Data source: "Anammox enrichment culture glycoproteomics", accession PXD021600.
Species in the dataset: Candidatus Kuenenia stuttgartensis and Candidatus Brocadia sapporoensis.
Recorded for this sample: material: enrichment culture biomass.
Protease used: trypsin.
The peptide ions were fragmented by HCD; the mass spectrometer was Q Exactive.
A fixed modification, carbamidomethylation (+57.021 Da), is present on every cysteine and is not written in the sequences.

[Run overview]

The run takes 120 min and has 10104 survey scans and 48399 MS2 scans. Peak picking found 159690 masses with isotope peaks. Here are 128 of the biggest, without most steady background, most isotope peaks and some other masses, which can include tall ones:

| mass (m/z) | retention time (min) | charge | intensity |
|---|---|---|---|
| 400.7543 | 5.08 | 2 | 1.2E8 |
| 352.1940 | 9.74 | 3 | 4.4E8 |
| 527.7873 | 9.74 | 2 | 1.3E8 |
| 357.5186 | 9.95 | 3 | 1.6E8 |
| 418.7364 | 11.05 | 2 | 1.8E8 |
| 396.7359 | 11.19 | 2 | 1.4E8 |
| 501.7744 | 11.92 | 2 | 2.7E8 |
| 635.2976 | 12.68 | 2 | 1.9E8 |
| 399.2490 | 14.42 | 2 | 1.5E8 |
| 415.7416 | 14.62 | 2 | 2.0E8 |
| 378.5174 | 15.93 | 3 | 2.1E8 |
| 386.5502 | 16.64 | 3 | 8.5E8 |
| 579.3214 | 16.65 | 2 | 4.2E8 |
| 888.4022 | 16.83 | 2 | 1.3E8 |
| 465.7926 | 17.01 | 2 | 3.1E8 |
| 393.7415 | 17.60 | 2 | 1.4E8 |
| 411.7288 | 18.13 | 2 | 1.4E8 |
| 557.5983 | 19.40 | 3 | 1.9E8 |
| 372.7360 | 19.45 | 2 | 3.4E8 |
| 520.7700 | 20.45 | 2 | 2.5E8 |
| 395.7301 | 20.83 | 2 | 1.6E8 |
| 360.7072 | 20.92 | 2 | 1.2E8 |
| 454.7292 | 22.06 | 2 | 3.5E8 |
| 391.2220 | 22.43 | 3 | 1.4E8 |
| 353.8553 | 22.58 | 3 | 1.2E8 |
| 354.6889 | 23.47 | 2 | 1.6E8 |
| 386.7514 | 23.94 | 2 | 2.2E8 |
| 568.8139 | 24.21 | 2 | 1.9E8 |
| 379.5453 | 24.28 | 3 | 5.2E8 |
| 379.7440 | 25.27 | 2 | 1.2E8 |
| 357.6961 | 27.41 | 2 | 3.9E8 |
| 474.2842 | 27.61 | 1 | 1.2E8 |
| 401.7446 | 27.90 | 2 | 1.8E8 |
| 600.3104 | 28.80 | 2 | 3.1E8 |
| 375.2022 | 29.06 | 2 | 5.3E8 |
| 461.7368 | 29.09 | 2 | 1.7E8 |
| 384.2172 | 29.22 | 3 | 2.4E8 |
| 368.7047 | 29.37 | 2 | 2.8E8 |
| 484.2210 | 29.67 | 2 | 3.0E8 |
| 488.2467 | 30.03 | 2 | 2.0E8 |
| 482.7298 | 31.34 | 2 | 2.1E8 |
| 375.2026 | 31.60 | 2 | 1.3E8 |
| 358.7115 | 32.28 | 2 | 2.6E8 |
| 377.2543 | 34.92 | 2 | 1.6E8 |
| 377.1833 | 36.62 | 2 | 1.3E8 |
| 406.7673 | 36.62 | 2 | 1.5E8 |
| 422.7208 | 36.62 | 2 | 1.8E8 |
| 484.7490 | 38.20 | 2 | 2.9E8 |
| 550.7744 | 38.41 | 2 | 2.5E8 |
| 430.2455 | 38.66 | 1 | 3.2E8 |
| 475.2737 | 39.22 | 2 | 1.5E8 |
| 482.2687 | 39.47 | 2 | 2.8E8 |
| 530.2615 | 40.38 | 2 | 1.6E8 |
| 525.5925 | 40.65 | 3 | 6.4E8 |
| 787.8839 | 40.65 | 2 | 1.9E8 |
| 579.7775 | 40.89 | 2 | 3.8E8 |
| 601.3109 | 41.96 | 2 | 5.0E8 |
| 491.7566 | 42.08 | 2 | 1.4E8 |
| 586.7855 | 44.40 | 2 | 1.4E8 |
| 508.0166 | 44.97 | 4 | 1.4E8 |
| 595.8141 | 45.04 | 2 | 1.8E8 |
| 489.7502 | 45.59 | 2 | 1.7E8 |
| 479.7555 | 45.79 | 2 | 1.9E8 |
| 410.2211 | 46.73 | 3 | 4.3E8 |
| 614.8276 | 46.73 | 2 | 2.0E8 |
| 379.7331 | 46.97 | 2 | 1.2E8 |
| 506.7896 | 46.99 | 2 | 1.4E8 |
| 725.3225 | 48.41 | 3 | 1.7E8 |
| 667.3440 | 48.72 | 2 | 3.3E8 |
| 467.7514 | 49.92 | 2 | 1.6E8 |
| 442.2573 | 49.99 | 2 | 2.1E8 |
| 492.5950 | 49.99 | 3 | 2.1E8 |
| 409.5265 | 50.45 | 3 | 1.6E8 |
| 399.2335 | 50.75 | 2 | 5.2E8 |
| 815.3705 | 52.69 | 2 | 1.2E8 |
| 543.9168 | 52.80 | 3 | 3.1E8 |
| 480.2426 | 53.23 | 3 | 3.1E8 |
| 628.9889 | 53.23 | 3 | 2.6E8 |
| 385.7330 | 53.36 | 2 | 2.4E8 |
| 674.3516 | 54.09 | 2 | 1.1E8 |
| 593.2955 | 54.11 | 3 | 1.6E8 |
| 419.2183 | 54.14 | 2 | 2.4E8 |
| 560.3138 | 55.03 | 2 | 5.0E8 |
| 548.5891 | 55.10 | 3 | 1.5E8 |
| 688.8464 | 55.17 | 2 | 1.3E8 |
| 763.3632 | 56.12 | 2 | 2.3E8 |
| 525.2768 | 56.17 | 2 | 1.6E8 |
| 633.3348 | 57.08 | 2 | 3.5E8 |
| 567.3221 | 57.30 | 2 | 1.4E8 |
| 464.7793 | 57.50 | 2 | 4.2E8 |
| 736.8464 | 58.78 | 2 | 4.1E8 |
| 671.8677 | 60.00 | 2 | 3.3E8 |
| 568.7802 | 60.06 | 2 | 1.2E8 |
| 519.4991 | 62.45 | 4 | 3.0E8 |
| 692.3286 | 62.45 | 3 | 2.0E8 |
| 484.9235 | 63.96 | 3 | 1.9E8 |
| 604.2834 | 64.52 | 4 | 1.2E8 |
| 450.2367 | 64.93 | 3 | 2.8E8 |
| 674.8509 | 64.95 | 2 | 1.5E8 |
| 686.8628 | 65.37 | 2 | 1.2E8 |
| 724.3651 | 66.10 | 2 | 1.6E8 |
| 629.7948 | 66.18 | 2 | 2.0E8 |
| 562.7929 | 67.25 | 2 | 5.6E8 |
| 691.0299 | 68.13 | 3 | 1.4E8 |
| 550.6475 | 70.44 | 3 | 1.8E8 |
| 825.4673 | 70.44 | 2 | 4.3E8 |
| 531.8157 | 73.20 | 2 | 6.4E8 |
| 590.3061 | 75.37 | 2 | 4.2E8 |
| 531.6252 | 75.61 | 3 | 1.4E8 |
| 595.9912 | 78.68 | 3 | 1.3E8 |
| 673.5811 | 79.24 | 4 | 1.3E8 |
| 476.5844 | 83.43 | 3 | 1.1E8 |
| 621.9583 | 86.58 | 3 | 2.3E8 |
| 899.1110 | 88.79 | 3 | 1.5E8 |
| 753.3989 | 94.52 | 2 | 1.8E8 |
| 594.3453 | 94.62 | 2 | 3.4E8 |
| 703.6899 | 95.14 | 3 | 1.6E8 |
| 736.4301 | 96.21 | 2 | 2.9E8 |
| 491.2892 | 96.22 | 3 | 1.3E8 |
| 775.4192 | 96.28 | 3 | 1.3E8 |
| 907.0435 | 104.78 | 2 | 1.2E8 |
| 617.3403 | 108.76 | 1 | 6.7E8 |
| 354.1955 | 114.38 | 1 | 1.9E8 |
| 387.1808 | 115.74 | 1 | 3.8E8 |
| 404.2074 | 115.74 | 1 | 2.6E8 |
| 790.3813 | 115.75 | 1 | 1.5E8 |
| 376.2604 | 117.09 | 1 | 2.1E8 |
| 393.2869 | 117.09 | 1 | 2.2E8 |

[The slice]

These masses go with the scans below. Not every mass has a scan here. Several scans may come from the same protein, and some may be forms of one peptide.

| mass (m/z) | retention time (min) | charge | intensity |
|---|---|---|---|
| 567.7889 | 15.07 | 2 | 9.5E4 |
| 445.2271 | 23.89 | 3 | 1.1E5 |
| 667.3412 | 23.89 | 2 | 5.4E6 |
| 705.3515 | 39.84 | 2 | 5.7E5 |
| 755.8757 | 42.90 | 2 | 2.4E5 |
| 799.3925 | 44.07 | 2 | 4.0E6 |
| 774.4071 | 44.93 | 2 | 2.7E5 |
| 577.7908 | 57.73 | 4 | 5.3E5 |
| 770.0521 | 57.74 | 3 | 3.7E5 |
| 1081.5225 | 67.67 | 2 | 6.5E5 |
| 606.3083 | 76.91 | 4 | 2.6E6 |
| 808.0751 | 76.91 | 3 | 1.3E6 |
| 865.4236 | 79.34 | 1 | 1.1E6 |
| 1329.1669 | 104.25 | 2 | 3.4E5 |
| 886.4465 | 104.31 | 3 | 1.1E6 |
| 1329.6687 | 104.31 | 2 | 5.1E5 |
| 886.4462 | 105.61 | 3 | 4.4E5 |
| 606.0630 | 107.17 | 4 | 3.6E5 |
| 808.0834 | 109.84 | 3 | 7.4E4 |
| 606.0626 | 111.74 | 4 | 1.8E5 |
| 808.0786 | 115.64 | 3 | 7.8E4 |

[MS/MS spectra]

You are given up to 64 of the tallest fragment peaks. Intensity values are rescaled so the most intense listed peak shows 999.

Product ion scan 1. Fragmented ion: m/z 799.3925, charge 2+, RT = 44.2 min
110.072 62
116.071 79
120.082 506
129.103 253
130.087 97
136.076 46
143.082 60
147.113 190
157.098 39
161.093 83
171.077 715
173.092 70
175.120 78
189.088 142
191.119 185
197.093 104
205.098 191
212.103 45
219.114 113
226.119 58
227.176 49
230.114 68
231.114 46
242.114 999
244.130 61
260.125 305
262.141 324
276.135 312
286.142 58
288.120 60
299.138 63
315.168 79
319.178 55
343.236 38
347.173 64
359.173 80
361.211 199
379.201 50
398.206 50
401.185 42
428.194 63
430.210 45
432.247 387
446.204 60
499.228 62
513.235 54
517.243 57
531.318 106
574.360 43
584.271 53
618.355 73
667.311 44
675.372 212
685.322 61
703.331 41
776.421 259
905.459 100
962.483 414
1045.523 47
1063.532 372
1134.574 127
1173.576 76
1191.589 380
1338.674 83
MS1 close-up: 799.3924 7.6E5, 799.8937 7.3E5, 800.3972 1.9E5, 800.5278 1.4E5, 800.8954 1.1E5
Matched peaks:
ion	m/z
y1	147.113
y2	262.141
y3	361.211
y4	432.247
y5	531.318
y6	618.355
y7	675.372
y8	776.421
y9	905.459
y10	962.483
y11	1063.532
y12	1134.574
y13	1191.589
y14	1338.674
b2	189.088
b3	260.125
y1-H2O	129.103
y1-NH3	130.087
y2-H2O	244.130
y11-H2O	1045.523
y13-H2O	1173.576
b2-H2O	171.077
b3-H2O	242.114
b5-H2O	446.204
b6-H2O	517.243
a2	161.093
internal TA	173.092
internal AF-CO	191.119
internal FG	205.098
internal GAT-H2O	212.103
internal AF	219.114
internal GAT	230.114
internal AFG	276.135
internal AVD	286.142
internal TGE	288.120
internal GSVA	315.168
internal AFGA	347.173
Imm-F	120.082
Putative peptide: STAFGATGETGSVAVDK - firm, 99%
Protein: S-layer protein (KsCSTR_09970, A0A6G7GLF5, Kuenenia stuttgartiensis)

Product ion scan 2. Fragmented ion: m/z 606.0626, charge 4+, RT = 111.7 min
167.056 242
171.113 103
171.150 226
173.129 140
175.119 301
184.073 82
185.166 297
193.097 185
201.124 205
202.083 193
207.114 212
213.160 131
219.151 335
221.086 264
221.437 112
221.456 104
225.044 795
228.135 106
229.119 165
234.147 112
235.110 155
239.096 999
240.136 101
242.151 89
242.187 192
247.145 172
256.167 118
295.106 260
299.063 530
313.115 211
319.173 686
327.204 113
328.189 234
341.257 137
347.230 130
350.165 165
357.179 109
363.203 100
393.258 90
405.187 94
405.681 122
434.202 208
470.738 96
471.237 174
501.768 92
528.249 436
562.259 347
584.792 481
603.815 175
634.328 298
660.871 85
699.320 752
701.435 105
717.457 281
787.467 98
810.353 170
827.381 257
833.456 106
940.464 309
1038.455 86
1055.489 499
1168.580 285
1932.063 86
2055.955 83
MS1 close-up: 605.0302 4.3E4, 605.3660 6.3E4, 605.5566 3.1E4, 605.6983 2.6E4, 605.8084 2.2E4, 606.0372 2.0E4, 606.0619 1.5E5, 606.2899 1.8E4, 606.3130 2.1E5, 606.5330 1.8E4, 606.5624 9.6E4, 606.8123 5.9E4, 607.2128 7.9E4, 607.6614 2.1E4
Matched peaks:
ion	m/z
y1	175.119
y3	319.173
y4	434.202
y5	562.259
y6	699.320
y6²⁺	350.165
y7	827.381
y8	940.464
y8²⁺	470.738
y9	1055.489
y9²⁺	528.249
y10	1168.580
y10²⁺	584.792
y11²⁺	634.328
b2	242.187
b3	341.257
b8	833.456
y7-NH3	810.353
y7-H2O²⁺	405.187
y7-NH3²⁺	405.681
y9-NH3	1038.455
internal VA	171.113
internal SN-H2O	184.073
internal VI-CO	185.166
internal ID-CO	201.124
internal SN	202.083
internal SF-CO	207.114
internal VI	213.160
internal FV-CO	219.151
internal VAG	228.135
internal ID	229.119
internal SF	235.110
internal LQ	242.151
internal FV	247.145
internal VID	328.189
internal DLQ	357.179
Putative peptide: LKVAGYSNSSFVIDLQHQDGSR - firm, 99%
Protein: S-layer protein (KsCSTR_09970, A0A6G7GLF5, Kuenenia stuttgartiensis)

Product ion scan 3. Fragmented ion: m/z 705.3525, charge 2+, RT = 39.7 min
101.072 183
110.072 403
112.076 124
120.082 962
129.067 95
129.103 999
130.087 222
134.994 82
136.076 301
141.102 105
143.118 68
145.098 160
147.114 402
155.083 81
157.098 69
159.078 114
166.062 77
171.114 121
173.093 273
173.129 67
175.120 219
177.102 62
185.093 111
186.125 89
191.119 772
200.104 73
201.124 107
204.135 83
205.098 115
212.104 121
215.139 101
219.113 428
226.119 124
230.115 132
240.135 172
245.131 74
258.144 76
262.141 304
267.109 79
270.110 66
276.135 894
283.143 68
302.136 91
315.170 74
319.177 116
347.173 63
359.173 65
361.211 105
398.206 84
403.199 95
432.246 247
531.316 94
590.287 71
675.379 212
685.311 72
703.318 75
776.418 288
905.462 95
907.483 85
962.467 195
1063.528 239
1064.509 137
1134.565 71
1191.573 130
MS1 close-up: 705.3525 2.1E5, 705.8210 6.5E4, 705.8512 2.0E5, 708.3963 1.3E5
Compared with scan 1, the neutral mass is about 188.08 Da lighter. Shared peaks include that scan's y3, y4, y5, y7, y8, y9, y11 and y12.
Matched peaks:
ion	m/z
y1	147.114
y2	262.141
y3	361.211
y4	432.246
y5	531.316
y7	675.379
y8	776.418
y9	905.462
y11	1063.528
y12	1134.565
b2	219.113
b3	276.135
b4	347.173
y1-H2O	129.103
y1-NH3	130.087
a2	191.119
a4	319.177
internal GA-CO	101.072
internal GA	129.067
internal VA-CO	143.118
internal AT-CO	145.098
internal AT-H2O	155.083
internal TG	159.078
internal VA	171.114
internal AT	173.093
internal FG-CO	177.102
internal FG	205.098
internal GAT-H2O	212.104
internal GAT	230.115
internal SVA-H2O	240.135
internal SVA	258.144
internal GSVA	315.170
Imm-F	120.082
Putative peptide: AFGATGETGSVAVDK - firm, 99%
Protein: S-layer protein (KsCSTR_09970, A0A6G7GLF5, Kuenenia stuttgartiensis)

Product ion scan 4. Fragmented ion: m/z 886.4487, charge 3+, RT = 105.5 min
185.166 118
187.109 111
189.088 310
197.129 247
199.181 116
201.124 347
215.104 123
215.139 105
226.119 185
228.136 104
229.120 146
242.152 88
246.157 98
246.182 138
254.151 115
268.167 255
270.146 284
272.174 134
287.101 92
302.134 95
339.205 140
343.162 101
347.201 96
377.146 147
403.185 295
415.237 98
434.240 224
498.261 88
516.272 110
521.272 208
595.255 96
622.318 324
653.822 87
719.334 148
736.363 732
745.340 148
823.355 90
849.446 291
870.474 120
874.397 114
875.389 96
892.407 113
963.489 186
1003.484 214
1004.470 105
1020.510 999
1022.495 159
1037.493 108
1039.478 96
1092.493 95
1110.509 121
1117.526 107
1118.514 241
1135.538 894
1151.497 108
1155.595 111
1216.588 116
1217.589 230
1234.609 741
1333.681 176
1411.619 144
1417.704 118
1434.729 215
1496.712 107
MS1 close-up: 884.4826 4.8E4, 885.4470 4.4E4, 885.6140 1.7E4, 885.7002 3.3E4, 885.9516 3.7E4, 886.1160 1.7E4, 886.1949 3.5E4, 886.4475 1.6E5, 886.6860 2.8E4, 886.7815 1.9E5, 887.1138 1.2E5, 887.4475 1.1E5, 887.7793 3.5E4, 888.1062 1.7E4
Matched peaks:
ion	m/z
y2	246.157
y3	347.201
y4	434.240
y5	521.272
y6	622.318
y7	736.363
y8	849.446
y9	963.489
y10	1020.510
y11	1135.538
y12	1234.609
y13	1333.681
y14	1434.729
b2	189.088
b4	403.185
b5	516.272
b7	745.340
b8	892.407
b9	1039.478
b10	1110.509
y7-NH3	719.334
y10-NH3	1003.484
y11-H2O	1117.526
y11-NH3	1118.514
y12-H2O	1216.588
y12-NH3	1217.589
y14-NH3	1417.704
b3-H2O	270.146
b5-H2O	498.261
b8-H2O	874.397
b8-NH3	875.389
internal SV	187.109
internal IT-H2O	197.129
internal TV	201.124
internal VD	215.104
internal IT	215.139
internal IN	228.136
internal DI	229.120
internal DGN	287.101
internal SVD	302.134
internal DIN	343.162
internal NDF	377.146
Putative peptide: TSVDINDFFAITVVDGNLNTSSTAR - firm, 99%
Protein: S-layer protein (KsCSTR_09970, A0A6G7GLF5, Kuenenia stuttgartiensis)

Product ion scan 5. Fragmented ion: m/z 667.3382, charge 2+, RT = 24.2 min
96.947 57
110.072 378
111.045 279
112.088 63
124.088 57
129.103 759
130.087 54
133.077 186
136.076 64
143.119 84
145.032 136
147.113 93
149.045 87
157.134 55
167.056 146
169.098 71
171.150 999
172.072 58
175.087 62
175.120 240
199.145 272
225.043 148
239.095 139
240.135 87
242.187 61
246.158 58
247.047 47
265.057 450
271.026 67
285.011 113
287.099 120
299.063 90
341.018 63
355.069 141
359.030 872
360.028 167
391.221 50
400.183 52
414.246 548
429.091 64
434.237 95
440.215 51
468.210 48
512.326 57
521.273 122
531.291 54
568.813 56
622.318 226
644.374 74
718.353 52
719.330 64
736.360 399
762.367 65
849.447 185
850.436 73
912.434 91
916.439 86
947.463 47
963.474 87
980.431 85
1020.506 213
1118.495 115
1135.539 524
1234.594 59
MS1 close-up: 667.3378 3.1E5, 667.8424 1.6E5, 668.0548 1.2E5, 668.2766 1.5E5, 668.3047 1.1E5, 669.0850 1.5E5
Relative to scan 4, the neutral mass is about 1323.66 Da lighter. The peaks in common include scan 4's y4, y5, y6, y7, y8, y10, y11 and y12.
Matched peaks:
ion	m/z
y1	175.120
y2	246.158
y4	434.237
y5	521.273
y6	622.318
y7	736.360
y8	849.447
y10	1020.506
y11	1135.539
y12	1234.594
b2	199.145
y7-H2O	718.353
y7-NH3	719.330
b5-NH3	468.210
a2	171.150
internal DGN	287.099
internal DGNL	400.183
Imm-R-NH3	112.088
Putative peptide: VVDGNLNTSSTAR - firm, 99%
Protein: S-layer protein (KsCSTR_09970, A0A6G7GLF5, Kuenenia stuttgartiensis)

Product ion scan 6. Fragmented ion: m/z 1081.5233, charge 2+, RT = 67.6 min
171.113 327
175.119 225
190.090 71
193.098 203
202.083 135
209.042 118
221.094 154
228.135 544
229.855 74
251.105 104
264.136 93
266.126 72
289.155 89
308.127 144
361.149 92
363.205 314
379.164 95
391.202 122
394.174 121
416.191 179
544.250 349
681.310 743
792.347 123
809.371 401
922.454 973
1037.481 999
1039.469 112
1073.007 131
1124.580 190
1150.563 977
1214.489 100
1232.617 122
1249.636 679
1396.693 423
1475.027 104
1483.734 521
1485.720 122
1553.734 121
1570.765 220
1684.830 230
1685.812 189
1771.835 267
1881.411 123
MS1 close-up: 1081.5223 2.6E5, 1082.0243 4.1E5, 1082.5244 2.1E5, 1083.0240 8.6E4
Matched peaks:
ion	m/z
y1	175.119
y4	416.191
y5	544.250
y6	681.310
y7	809.371
y8	922.454
y9	1037.481
y10	1150.563
y11	1249.636
y12	1396.693
y13	1483.734
y14	1570.765
y15	1684.830
y16	1771.835
b2	171.113
b3	228.135
b4	391.202
y7-NH3	792.347
y11-NH3	1232.617
y14-NH3	1553.734
a4	363.205
parent-NH3²⁺	1073.007
internal GY-CO	193.098
internal SN	202.083
internal GY	221.094
internal YS	251.105
internal QH	266.126
internal GYS	308.127
internal AGYS	379.164
Putative peptide: VAGYSNSSFVIDLQHQD[-18.0106]GSR - fair, 75%; else VAGYSNSSFVIDLQHQDGS[-18.0106]R - speculative, 10%
Protein: S-layer protein (KsCSTR_09970, A0A6G7GLF5, Kuenenia stuttgartiensis)

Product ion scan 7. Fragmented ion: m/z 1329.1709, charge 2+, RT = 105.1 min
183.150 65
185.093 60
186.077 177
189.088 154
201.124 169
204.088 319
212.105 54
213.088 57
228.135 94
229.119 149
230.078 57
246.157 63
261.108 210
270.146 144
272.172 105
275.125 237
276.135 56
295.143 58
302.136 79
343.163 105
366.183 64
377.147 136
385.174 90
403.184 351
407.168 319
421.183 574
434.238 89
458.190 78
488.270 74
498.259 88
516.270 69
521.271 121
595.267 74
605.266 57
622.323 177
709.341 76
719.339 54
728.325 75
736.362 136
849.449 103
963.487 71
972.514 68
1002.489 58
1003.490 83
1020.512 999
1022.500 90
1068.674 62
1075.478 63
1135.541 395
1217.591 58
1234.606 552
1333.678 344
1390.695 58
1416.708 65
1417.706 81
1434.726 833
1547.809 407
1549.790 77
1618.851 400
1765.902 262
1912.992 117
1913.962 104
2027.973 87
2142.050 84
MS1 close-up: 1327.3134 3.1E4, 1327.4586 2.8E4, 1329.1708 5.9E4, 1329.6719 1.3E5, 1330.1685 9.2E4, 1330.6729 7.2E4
The same neutral mass as scan 4, at another charge and at about the same time. The peaks in common include scan 4's y7, y8, y9, y10, y11, y12, y13 and y14.
Matched peaks:
ion	m/z
y2	246.157
y4	434.238
y5	521.271
y6	622.323
y7	736.362
y8	849.449
y9	963.487
y10	1020.512
y11	1135.541
y12	1234.606
y13	1333.678
y14	1434.726
y15	1547.809
y16	1618.851
y17	1765.902
y18	1912.992
y20	2142.050
b2	189.088
b4	403.184
b5	516.270
y7-NH3	719.339
y10-H2O	1002.489
y10-NH3	1003.490
y12-NH3	1217.591
y14-H2O	1416.708
y14-NH3	1417.706
b3-H2O	270.146
b4-H2O	385.174
b5-H2O	498.259
a5	488.270
internal TV	201.124
internal IN	228.135
internal DI	229.119
internal ND	230.078
internal FF	295.143
internal SVD	302.136
internal DIN	343.163
internal FFA	366.183
internal NDF	377.147
internal DIND	458.190
Putative peptide: TSVDINDFFAITVVDGNLNTSSTAR - good, 90%
Protein: S-layer protein (KsCSTR_09970, A0A6G7GLF5, Kuenenia stuttgartiensis)

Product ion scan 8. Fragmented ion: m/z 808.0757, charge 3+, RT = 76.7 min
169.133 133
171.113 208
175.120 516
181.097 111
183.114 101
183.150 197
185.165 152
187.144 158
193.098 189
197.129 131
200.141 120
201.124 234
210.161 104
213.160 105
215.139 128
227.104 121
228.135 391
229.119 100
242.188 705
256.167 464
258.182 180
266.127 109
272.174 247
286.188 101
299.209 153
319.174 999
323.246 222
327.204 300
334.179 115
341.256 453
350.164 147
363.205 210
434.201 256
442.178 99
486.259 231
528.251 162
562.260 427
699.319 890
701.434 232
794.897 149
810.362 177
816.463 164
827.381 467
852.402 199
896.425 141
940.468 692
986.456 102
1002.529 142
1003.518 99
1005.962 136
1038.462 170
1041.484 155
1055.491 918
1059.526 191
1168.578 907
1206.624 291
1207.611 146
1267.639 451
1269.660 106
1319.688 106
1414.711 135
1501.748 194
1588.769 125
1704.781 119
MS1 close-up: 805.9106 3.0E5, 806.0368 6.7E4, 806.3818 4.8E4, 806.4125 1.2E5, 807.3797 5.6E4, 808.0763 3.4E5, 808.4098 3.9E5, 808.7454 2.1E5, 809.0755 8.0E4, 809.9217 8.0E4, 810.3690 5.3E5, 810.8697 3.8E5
Compared with scan 2, this peptide measures about 0.98 Da heavier. Recurring here: scan 2's y5, y6, y6²⁺, y7, y8, y9, y9²⁺ and y10.
Matched peaks:
ion	m/z
y1	175.120
y3	319.174
y4	434.201
y5	562.260
y6	699.319
y6²⁺	350.164
y7	827.381
y8	940.468
y9	1055.491
y9²⁺	528.251
y10	1168.578
y11	1267.639
y12	1414.711
y13	1501.748
y14	1588.769
y14²⁺	794.897
y15²⁺	852.402
y18²⁺	1005.962
y19²⁺	1041.484
b2	242.188
b3	341.256
y9-NH3	1038.462
b3-H2O	323.246
internal VA	171.113
internal VI-CO	185.165
internal ID-CO	201.124
internal VI	213.160
internal VAG	228.135
internal ID	229.119
internal QH	266.127
internal KVA	299.209
internal SFV	334.179
Putative peptide: LKVAGYSN[+0.9840]SSFVIDLQHQDGSR - firm, 98%
Protein: S-layer protein (KsCSTR_09970, A0A6G7GLF5, Kuenenia stuttgartiensis)

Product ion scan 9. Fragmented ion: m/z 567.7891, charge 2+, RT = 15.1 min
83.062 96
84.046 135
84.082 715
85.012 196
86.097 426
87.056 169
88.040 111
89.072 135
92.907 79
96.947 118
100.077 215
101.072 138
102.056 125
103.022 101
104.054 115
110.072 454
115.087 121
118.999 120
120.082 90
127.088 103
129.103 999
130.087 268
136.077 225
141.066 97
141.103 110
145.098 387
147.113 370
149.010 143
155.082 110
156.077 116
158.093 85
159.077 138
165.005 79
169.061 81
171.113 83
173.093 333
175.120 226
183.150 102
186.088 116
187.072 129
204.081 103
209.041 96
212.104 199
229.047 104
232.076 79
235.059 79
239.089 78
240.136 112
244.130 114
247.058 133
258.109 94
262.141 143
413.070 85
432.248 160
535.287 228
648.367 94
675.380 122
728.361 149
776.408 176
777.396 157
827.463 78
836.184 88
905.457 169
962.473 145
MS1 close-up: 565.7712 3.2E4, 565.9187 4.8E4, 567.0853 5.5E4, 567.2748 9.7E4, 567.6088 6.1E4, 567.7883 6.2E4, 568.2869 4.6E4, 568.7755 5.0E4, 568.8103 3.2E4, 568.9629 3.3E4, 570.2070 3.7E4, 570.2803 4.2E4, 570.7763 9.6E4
Relative to scan 3, this peptide measures about 275.13 Da lighter. The peaks in common include scan 3's y1, y2, y4, y7, y8 and y9.
Matched peaks:
ion	m/z
y1	147.113
y2	262.141
y4	432.248
y7	675.380
y8	776.408
y9	905.457
y10	962.473
b2	173.093
y1-H2O	129.103
y1-NH3	130.087
y2-H2O	244.130
b2-H2O	155.082
b3-H2O	212.104
a2	145.098
Imm-E-H2O	84.046
Imm-K-NH3	84.082
Imm-D	88.040
Imm-E	102.056
Putative peptide: ATGETGSVAVDK - firm, 99%
Protein: S-layer protein (KsCSTR_09970, A0A6G7GLF5, Kuenenia stuttgartiensis)

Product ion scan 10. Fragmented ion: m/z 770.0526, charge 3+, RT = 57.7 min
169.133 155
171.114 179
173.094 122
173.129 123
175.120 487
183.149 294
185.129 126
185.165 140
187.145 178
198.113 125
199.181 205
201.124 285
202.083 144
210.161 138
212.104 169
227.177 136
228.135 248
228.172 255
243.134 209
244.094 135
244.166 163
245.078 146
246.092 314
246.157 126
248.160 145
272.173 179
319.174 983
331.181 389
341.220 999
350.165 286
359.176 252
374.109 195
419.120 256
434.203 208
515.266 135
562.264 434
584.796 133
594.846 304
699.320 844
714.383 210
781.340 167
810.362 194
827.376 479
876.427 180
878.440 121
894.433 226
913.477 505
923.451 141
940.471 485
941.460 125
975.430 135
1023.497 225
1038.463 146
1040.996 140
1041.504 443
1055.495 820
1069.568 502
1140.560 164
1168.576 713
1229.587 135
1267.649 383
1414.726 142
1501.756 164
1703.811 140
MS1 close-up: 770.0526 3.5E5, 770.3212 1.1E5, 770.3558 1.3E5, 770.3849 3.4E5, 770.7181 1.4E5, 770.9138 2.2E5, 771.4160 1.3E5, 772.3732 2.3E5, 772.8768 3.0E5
Relative to scan 2, the neutral mass is about 113.09 Da lighter. The peaks in common include that scan's y5, y6, y6²⁺, y7, y8, y9, y10 and y10²⁺. Moved by the same mass: that scan's b3 to 228.172 (b2 here).
Matched peaks:
ion	m/z
y1	175.120
y3	319.174
y4	434.203
y5	562.264
y6	699.320
y6²⁺	350.165
y7	827.376
y8	940.471
y9	1055.495
y10	1168.576
y10²⁺	584.796
y11	1267.649
y12	1414.726
y13	1501.756
y19²⁺	1040.996
b2	228.172
b9	894.433
b10	1041.504
b11	1140.560
y7-NH3	810.362
y8-NH3	923.451
y9-NH3	1038.463
b2-H2O	210.161
b9-H2O	876.427
b10-H2O	1023.497
internal VA	171.114
internal SN	202.083
internal VAG	228.135
internal QD	244.094
Putative peptide: KVAGYSNSSFVIDLQHQDGSR - firm, 99%
Protein: S-layer protein (KsCSTR_09970, A0A6G7GLF5, Kuenenia stuttgartiensis)

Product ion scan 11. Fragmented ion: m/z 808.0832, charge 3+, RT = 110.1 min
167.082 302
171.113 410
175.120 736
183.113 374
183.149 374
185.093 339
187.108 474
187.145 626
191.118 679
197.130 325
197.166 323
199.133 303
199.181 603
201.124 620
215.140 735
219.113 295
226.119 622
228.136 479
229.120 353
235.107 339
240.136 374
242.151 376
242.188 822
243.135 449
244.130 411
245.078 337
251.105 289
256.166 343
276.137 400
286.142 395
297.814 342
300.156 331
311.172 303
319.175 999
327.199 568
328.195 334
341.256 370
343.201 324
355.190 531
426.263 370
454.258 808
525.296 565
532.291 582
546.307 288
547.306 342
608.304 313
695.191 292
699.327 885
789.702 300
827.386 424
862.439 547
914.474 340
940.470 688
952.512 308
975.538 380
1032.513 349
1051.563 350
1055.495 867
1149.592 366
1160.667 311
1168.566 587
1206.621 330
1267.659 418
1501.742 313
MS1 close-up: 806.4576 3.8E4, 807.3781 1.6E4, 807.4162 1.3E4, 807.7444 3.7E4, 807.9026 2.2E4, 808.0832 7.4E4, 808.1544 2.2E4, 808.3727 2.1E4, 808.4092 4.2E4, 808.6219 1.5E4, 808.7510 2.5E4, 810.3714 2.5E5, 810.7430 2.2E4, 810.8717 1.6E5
Matched peaks:
ion	m/z
y1	175.120
y3	319.175
y6	699.327
y7	827.386
y8	940.470
y9	1055.495
y10	1168.566
y11	1267.659
y13	1501.742
b2	242.188
b3	341.256
internal VAG	228.136
Putative peptide: LKVAGYSNSSFVIDLQHQDGSR with an M+1 precursor - firm, 98%
Protein: S-layer protein (KsCSTR_09970, A0A6G7GLF5, Kuenenia stuttgartiensis)

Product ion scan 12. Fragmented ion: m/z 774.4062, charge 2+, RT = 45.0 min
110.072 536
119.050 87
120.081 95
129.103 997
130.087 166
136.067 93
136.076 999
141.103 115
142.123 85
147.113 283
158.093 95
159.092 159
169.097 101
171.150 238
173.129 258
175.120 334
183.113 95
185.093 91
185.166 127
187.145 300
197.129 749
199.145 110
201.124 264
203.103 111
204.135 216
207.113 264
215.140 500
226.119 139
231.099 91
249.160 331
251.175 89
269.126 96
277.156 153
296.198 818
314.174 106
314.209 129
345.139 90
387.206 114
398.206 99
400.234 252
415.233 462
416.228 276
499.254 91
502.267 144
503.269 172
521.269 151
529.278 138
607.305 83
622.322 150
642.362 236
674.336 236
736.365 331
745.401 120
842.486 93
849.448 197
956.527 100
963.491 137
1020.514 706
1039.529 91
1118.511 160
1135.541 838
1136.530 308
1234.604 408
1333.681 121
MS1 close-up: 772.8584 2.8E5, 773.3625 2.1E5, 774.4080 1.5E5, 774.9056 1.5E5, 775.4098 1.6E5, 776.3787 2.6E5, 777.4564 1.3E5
Compared with scan 5, this peptide measures about 214.14 Da heavier. Shared peaks include that scan's y1, y5, y6, y7, y8, y10, y11 and y12.
Matched peaks:
ion	m/z
y1	175.120
y5	521.269
y6	622.322
y7	736.365
y8	849.448
y9	963.491
y10	1020.514
y11	1135.541
y12	1234.604
y13	1333.681
b2	215.140
b3	314.209
y1-NH3	158.093
y4-H2O	416.228
y11-NH3	1118.511
b2-H2O	197.129
b3-H2O	296.198
a2	187.145
internal VV-CO	171.150
internal TV-CO	173.129
internal TV-H2O	183.113
internal VV	199.145
internal TV	201.124
internal VVD	314.174
Putative peptide: ITVVDGNLNTSSTAR - firm, 99%
Protein: S-layer protein (KsCSTR_09970, A0A6G7GLF5, Kuenenia stuttgartiensis)

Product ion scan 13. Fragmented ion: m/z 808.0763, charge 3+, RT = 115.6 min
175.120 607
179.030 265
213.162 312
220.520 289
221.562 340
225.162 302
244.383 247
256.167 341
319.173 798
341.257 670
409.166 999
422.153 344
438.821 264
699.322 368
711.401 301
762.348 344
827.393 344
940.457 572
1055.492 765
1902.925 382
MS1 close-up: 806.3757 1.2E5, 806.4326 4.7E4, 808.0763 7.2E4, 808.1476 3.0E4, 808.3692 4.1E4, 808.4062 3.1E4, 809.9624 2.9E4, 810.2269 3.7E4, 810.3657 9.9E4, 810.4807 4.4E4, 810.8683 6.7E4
Same precursor as scan 8, but 39 min later. The peaks in common include scan 8's b3, y1, y3, y6, y8 and y9.
Matched peaks:
ion	m/z
y1	175.120
y3	319.173
y6	699.322
y8	940.457
y9	1055.492
b3	341.257
b2-NH3	225.162
internal VI	213.162
Putative peptide: LKVAGYSN[+0.9840]SSFVIDLQHQDGSR - fair, 75%; else LKVAGYSNSSFVIDLQHQDGSR with an M+1 precursor - speculative, 15%
Protein: S-layer protein (KsCSTR_09970, A0A6G7GLF5, Kuenenia stuttgartiensis)

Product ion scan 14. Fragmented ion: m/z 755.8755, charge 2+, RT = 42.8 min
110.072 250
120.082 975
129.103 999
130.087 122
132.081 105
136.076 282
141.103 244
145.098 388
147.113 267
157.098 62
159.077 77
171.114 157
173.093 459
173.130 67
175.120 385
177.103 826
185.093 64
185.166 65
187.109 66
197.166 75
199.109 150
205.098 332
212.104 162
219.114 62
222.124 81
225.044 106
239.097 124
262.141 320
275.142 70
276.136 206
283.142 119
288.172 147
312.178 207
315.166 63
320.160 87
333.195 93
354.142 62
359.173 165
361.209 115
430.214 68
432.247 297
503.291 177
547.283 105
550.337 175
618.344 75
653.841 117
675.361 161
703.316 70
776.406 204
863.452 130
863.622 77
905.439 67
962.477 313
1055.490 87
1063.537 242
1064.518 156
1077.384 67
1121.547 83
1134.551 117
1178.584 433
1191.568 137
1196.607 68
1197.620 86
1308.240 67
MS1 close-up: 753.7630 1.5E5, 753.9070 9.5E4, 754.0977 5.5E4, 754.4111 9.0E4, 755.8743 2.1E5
Compared with scan 1, this peptide measures about 87.03 Da lighter. The peaks in common include scan 1's y4, y6, y7, y8, y10, y11, y12 and y13. Shifted by that mass: that scan's b3 to 173.093 (b2 here).
Matched peaks:
ion	m/z
y1	147.113
y2	262.141
y3	361.209
y4	432.247
y6	618.344
y7	675.361
y8	776.406
y10	962.477
y11	1063.537
y12	1134.551
y13	1191.568
b2	173.093
b3	320.160
y1-H2O	129.103
y1-NH3	130.087
b4-H2O	359.173
b5-H2O	430.214
a2	145.098
internal AFG	276.136
internal GSVA	315.166
Imm-F	120.082
Putative peptide: TAFGATGETGSVAVDK - firm, 99%
Protein: S-layer protein (KsCSTR_09970, A0A6G7GLF5, Kuenenia stuttgartiensis)

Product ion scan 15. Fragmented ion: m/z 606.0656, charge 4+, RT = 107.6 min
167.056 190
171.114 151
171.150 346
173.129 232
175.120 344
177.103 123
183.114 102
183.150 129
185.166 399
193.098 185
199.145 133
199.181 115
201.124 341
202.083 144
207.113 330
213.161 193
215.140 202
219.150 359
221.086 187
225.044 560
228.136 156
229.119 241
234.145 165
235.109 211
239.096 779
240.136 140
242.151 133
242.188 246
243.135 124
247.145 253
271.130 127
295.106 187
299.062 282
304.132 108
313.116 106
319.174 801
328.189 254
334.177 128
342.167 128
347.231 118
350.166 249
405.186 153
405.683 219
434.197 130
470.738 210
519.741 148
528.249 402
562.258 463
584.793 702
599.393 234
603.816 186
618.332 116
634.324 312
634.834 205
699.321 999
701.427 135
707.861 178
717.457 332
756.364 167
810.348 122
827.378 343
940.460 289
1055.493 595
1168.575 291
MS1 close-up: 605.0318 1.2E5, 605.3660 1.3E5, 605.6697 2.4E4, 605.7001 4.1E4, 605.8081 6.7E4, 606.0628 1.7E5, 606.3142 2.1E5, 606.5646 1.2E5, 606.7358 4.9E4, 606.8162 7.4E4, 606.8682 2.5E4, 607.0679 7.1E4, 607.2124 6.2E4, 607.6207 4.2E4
Same precursor as scan 2, but 4 min earlier. The peaks in common include that scan's y7, y8, y8²⁺, y9, y9²⁺, y10, y10²⁺ and y11²⁺.
Matched peaks:
ion	m/z
y1	175.120
y3	319.174
y4	434.197
y5	562.258
y6	699.321
y6²⁺	350.166
y7	827.378
y8	940.460
y8²⁺	470.738
y9	1055.493
y9²⁺	528.249
y10	1168.575
y10²⁺	584.793
y11²⁺	634.324
y12²⁺	707.861
b2	242.188
y7-NH3	810.348
y7-H2O²⁺	405.186
y7-NH3²⁺	405.683
y9-NH3²⁺	519.741
b12-H2O²⁺	618.332
internal VA	171.114
internal VI-CO	185.166
internal ID-CO	201.124
internal SN	202.083
internal SF-CO	207.113
internal VI	213.161
internal FV-CO	219.150
internal VAG	228.136
internal ID	229.119
internal SF	235.109
internal LQ	242.151
internal FV	247.145
internal VID	328.189
internal SFV	334.177
Putative peptide: LKVAGYSNSSFVIDLQHQDGSR - good, 90%
Protein: S-layer protein (KsCSTR_09970, A0A6G7GLF5, Kuenenia stuttgartiensis)

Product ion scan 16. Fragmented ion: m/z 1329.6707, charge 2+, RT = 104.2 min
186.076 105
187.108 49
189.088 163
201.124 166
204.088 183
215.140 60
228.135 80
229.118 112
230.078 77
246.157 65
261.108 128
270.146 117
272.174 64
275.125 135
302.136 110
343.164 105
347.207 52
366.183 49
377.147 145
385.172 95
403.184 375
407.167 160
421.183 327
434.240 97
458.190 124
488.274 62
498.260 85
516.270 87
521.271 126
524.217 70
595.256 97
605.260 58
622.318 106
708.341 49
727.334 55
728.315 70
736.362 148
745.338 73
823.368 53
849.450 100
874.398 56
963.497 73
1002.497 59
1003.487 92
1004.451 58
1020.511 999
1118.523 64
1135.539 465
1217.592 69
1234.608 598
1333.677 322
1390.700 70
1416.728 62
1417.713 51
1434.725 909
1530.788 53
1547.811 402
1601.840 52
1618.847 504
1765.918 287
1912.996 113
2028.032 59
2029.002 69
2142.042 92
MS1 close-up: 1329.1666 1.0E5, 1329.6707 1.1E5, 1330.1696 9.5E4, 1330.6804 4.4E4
Matched peaks:
ion	m/z
y2	246.157
y3	347.207
y4	434.240
y5	521.271
y6	622.318
y7	736.362
y8	849.450
y9	963.497
y10	1020.511
y11	1135.539
y12	1234.608
y13	1333.677
y14	1434.725
y15	1547.811
y16	1618.847
y17	1765.918
y18	1912.996
y20	2142.042
b2	189.088
b4	403.184
b5	516.270
b7	745.338
y10-H2O	1002.497
y10-NH3	1003.487
y11-NH3	1118.523
y12-NH3	1217.592
y15-NH3	1530.788
b3-H2O	270.146
b4-H2O	385.172
b5-H2O	498.260
b7-H2O	727.334
b7-NH3	728.315
b8-H2O	874.398
a5	488.274
internal SV	187.108
internal TV	201.124
internal IT	215.140
internal IN	228.135
internal DI	229.118
internal ND	230.078
internal SVD	302.136
internal DIN	343.164
internal FFA	366.183
internal NDF	377.147
internal DIND	458.190
internal NDFF	524.217
Putative peptide: TSVDINDFFAITVVDGNLNTSSTAR with an M+1 precursor - firm, 99%
Protein: S-layer protein (KsCSTR_09970, A0A6G7GLF5, Kuenenia stuttgartiensis)

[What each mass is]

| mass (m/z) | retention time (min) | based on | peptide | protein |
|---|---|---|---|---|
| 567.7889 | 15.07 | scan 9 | ATGETGSVAVDK | S-layer protein (A0A6G7GLF5) |
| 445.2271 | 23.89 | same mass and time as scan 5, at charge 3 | VVDGNLNTSSTAR | S-layer protein (A0A6G7GLF5) |
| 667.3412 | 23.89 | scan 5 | VVDGNLNTSSTAR | S-layer protein (A0A6G7GLF5) |
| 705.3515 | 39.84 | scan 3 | AFGATGETGSVAVDK | S-layer protein (A0A6G7GLF5) |
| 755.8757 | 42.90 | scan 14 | TAFGATGETGSVAVDK | S-layer protein (A0A6G7GLF5) |
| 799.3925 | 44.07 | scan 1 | STAFGATGETGSVAVDK | S-layer protein (A0A6G7GLF5) |
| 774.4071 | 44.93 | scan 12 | ITVVDGNLNTSSTAR | S-layer protein (A0A6G7GLF5) |
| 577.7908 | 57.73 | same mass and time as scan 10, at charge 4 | KVAGYSNSSFVIDLQHQDGSR | S-layer protein (A0A6G7GLF5) |
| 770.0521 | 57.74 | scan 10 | KVAGYSNSSFVIDLQHQDGSR | S-layer protein (A0A6G7GLF5) |
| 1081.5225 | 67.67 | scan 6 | VAGYSNSSFVIDLQHQD[-18.0106]GSR (site uncertain) | S-layer protein (A0A6G7GLF5) |
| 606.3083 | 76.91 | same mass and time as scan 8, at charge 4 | LKVAGYSN[+0.9840]SSFVIDLQHQDGSR | S-layer protein (A0A6G7GLF5) |
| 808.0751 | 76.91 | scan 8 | LKVAGYSN[+0.9840]SSFVIDLQHQDGSR | S-layer protein (A0A6G7GLF5) |
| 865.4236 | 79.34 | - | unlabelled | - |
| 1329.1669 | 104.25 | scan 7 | TSVDINDFFAITVVDGNLNTSSTAR | S-layer protein (A0A6G7GLF5) |
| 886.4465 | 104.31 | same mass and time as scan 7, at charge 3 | TSVDINDFFAITVVDGNLNTSSTAR | S-layer protein (A0A6G7GLF5) |
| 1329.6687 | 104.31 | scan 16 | TSVDINDFFAITVVDGNLNTSSTAR with an M+1 precursor | S-layer protein (A0A6G7GLF5) |
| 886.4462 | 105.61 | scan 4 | TSVDINDFFAITVVDGNLNTSSTAR | S-layer protein (A0A6G7GLF5) |
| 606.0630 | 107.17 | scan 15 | LKVAGYSNSSFVIDLQHQDGSR | S-layer protein (A0A6G7GLF5) |
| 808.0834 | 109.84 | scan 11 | LKVAGYSNSSFVIDLQHQDGSR with an M+1 precursor | S-layer protein (A0A6G7GLF5) |
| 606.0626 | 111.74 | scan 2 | LKVAGYSNSSFVIDLQHQDGSR | S-layer protein (A0A6G7GLF5) |
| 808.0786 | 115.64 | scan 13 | LKVAGYSN[+0.9840]SSFVIDLQHQDGSR (uncertain) | S-layer protein (A0A6G7GLF5) |

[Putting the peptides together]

- Scans 1, 2, 3, 4, 5, 6, 7, 8, 9, 10, 11, 12, 13, 14, 15 and 16: 10 peptides of S-layer protein (KsCSTR_09970, A0A6G7GLF5, Kuenenia stuttgartiensis). These scans cover residues 500-541 and 561-582 of its 1563 residues.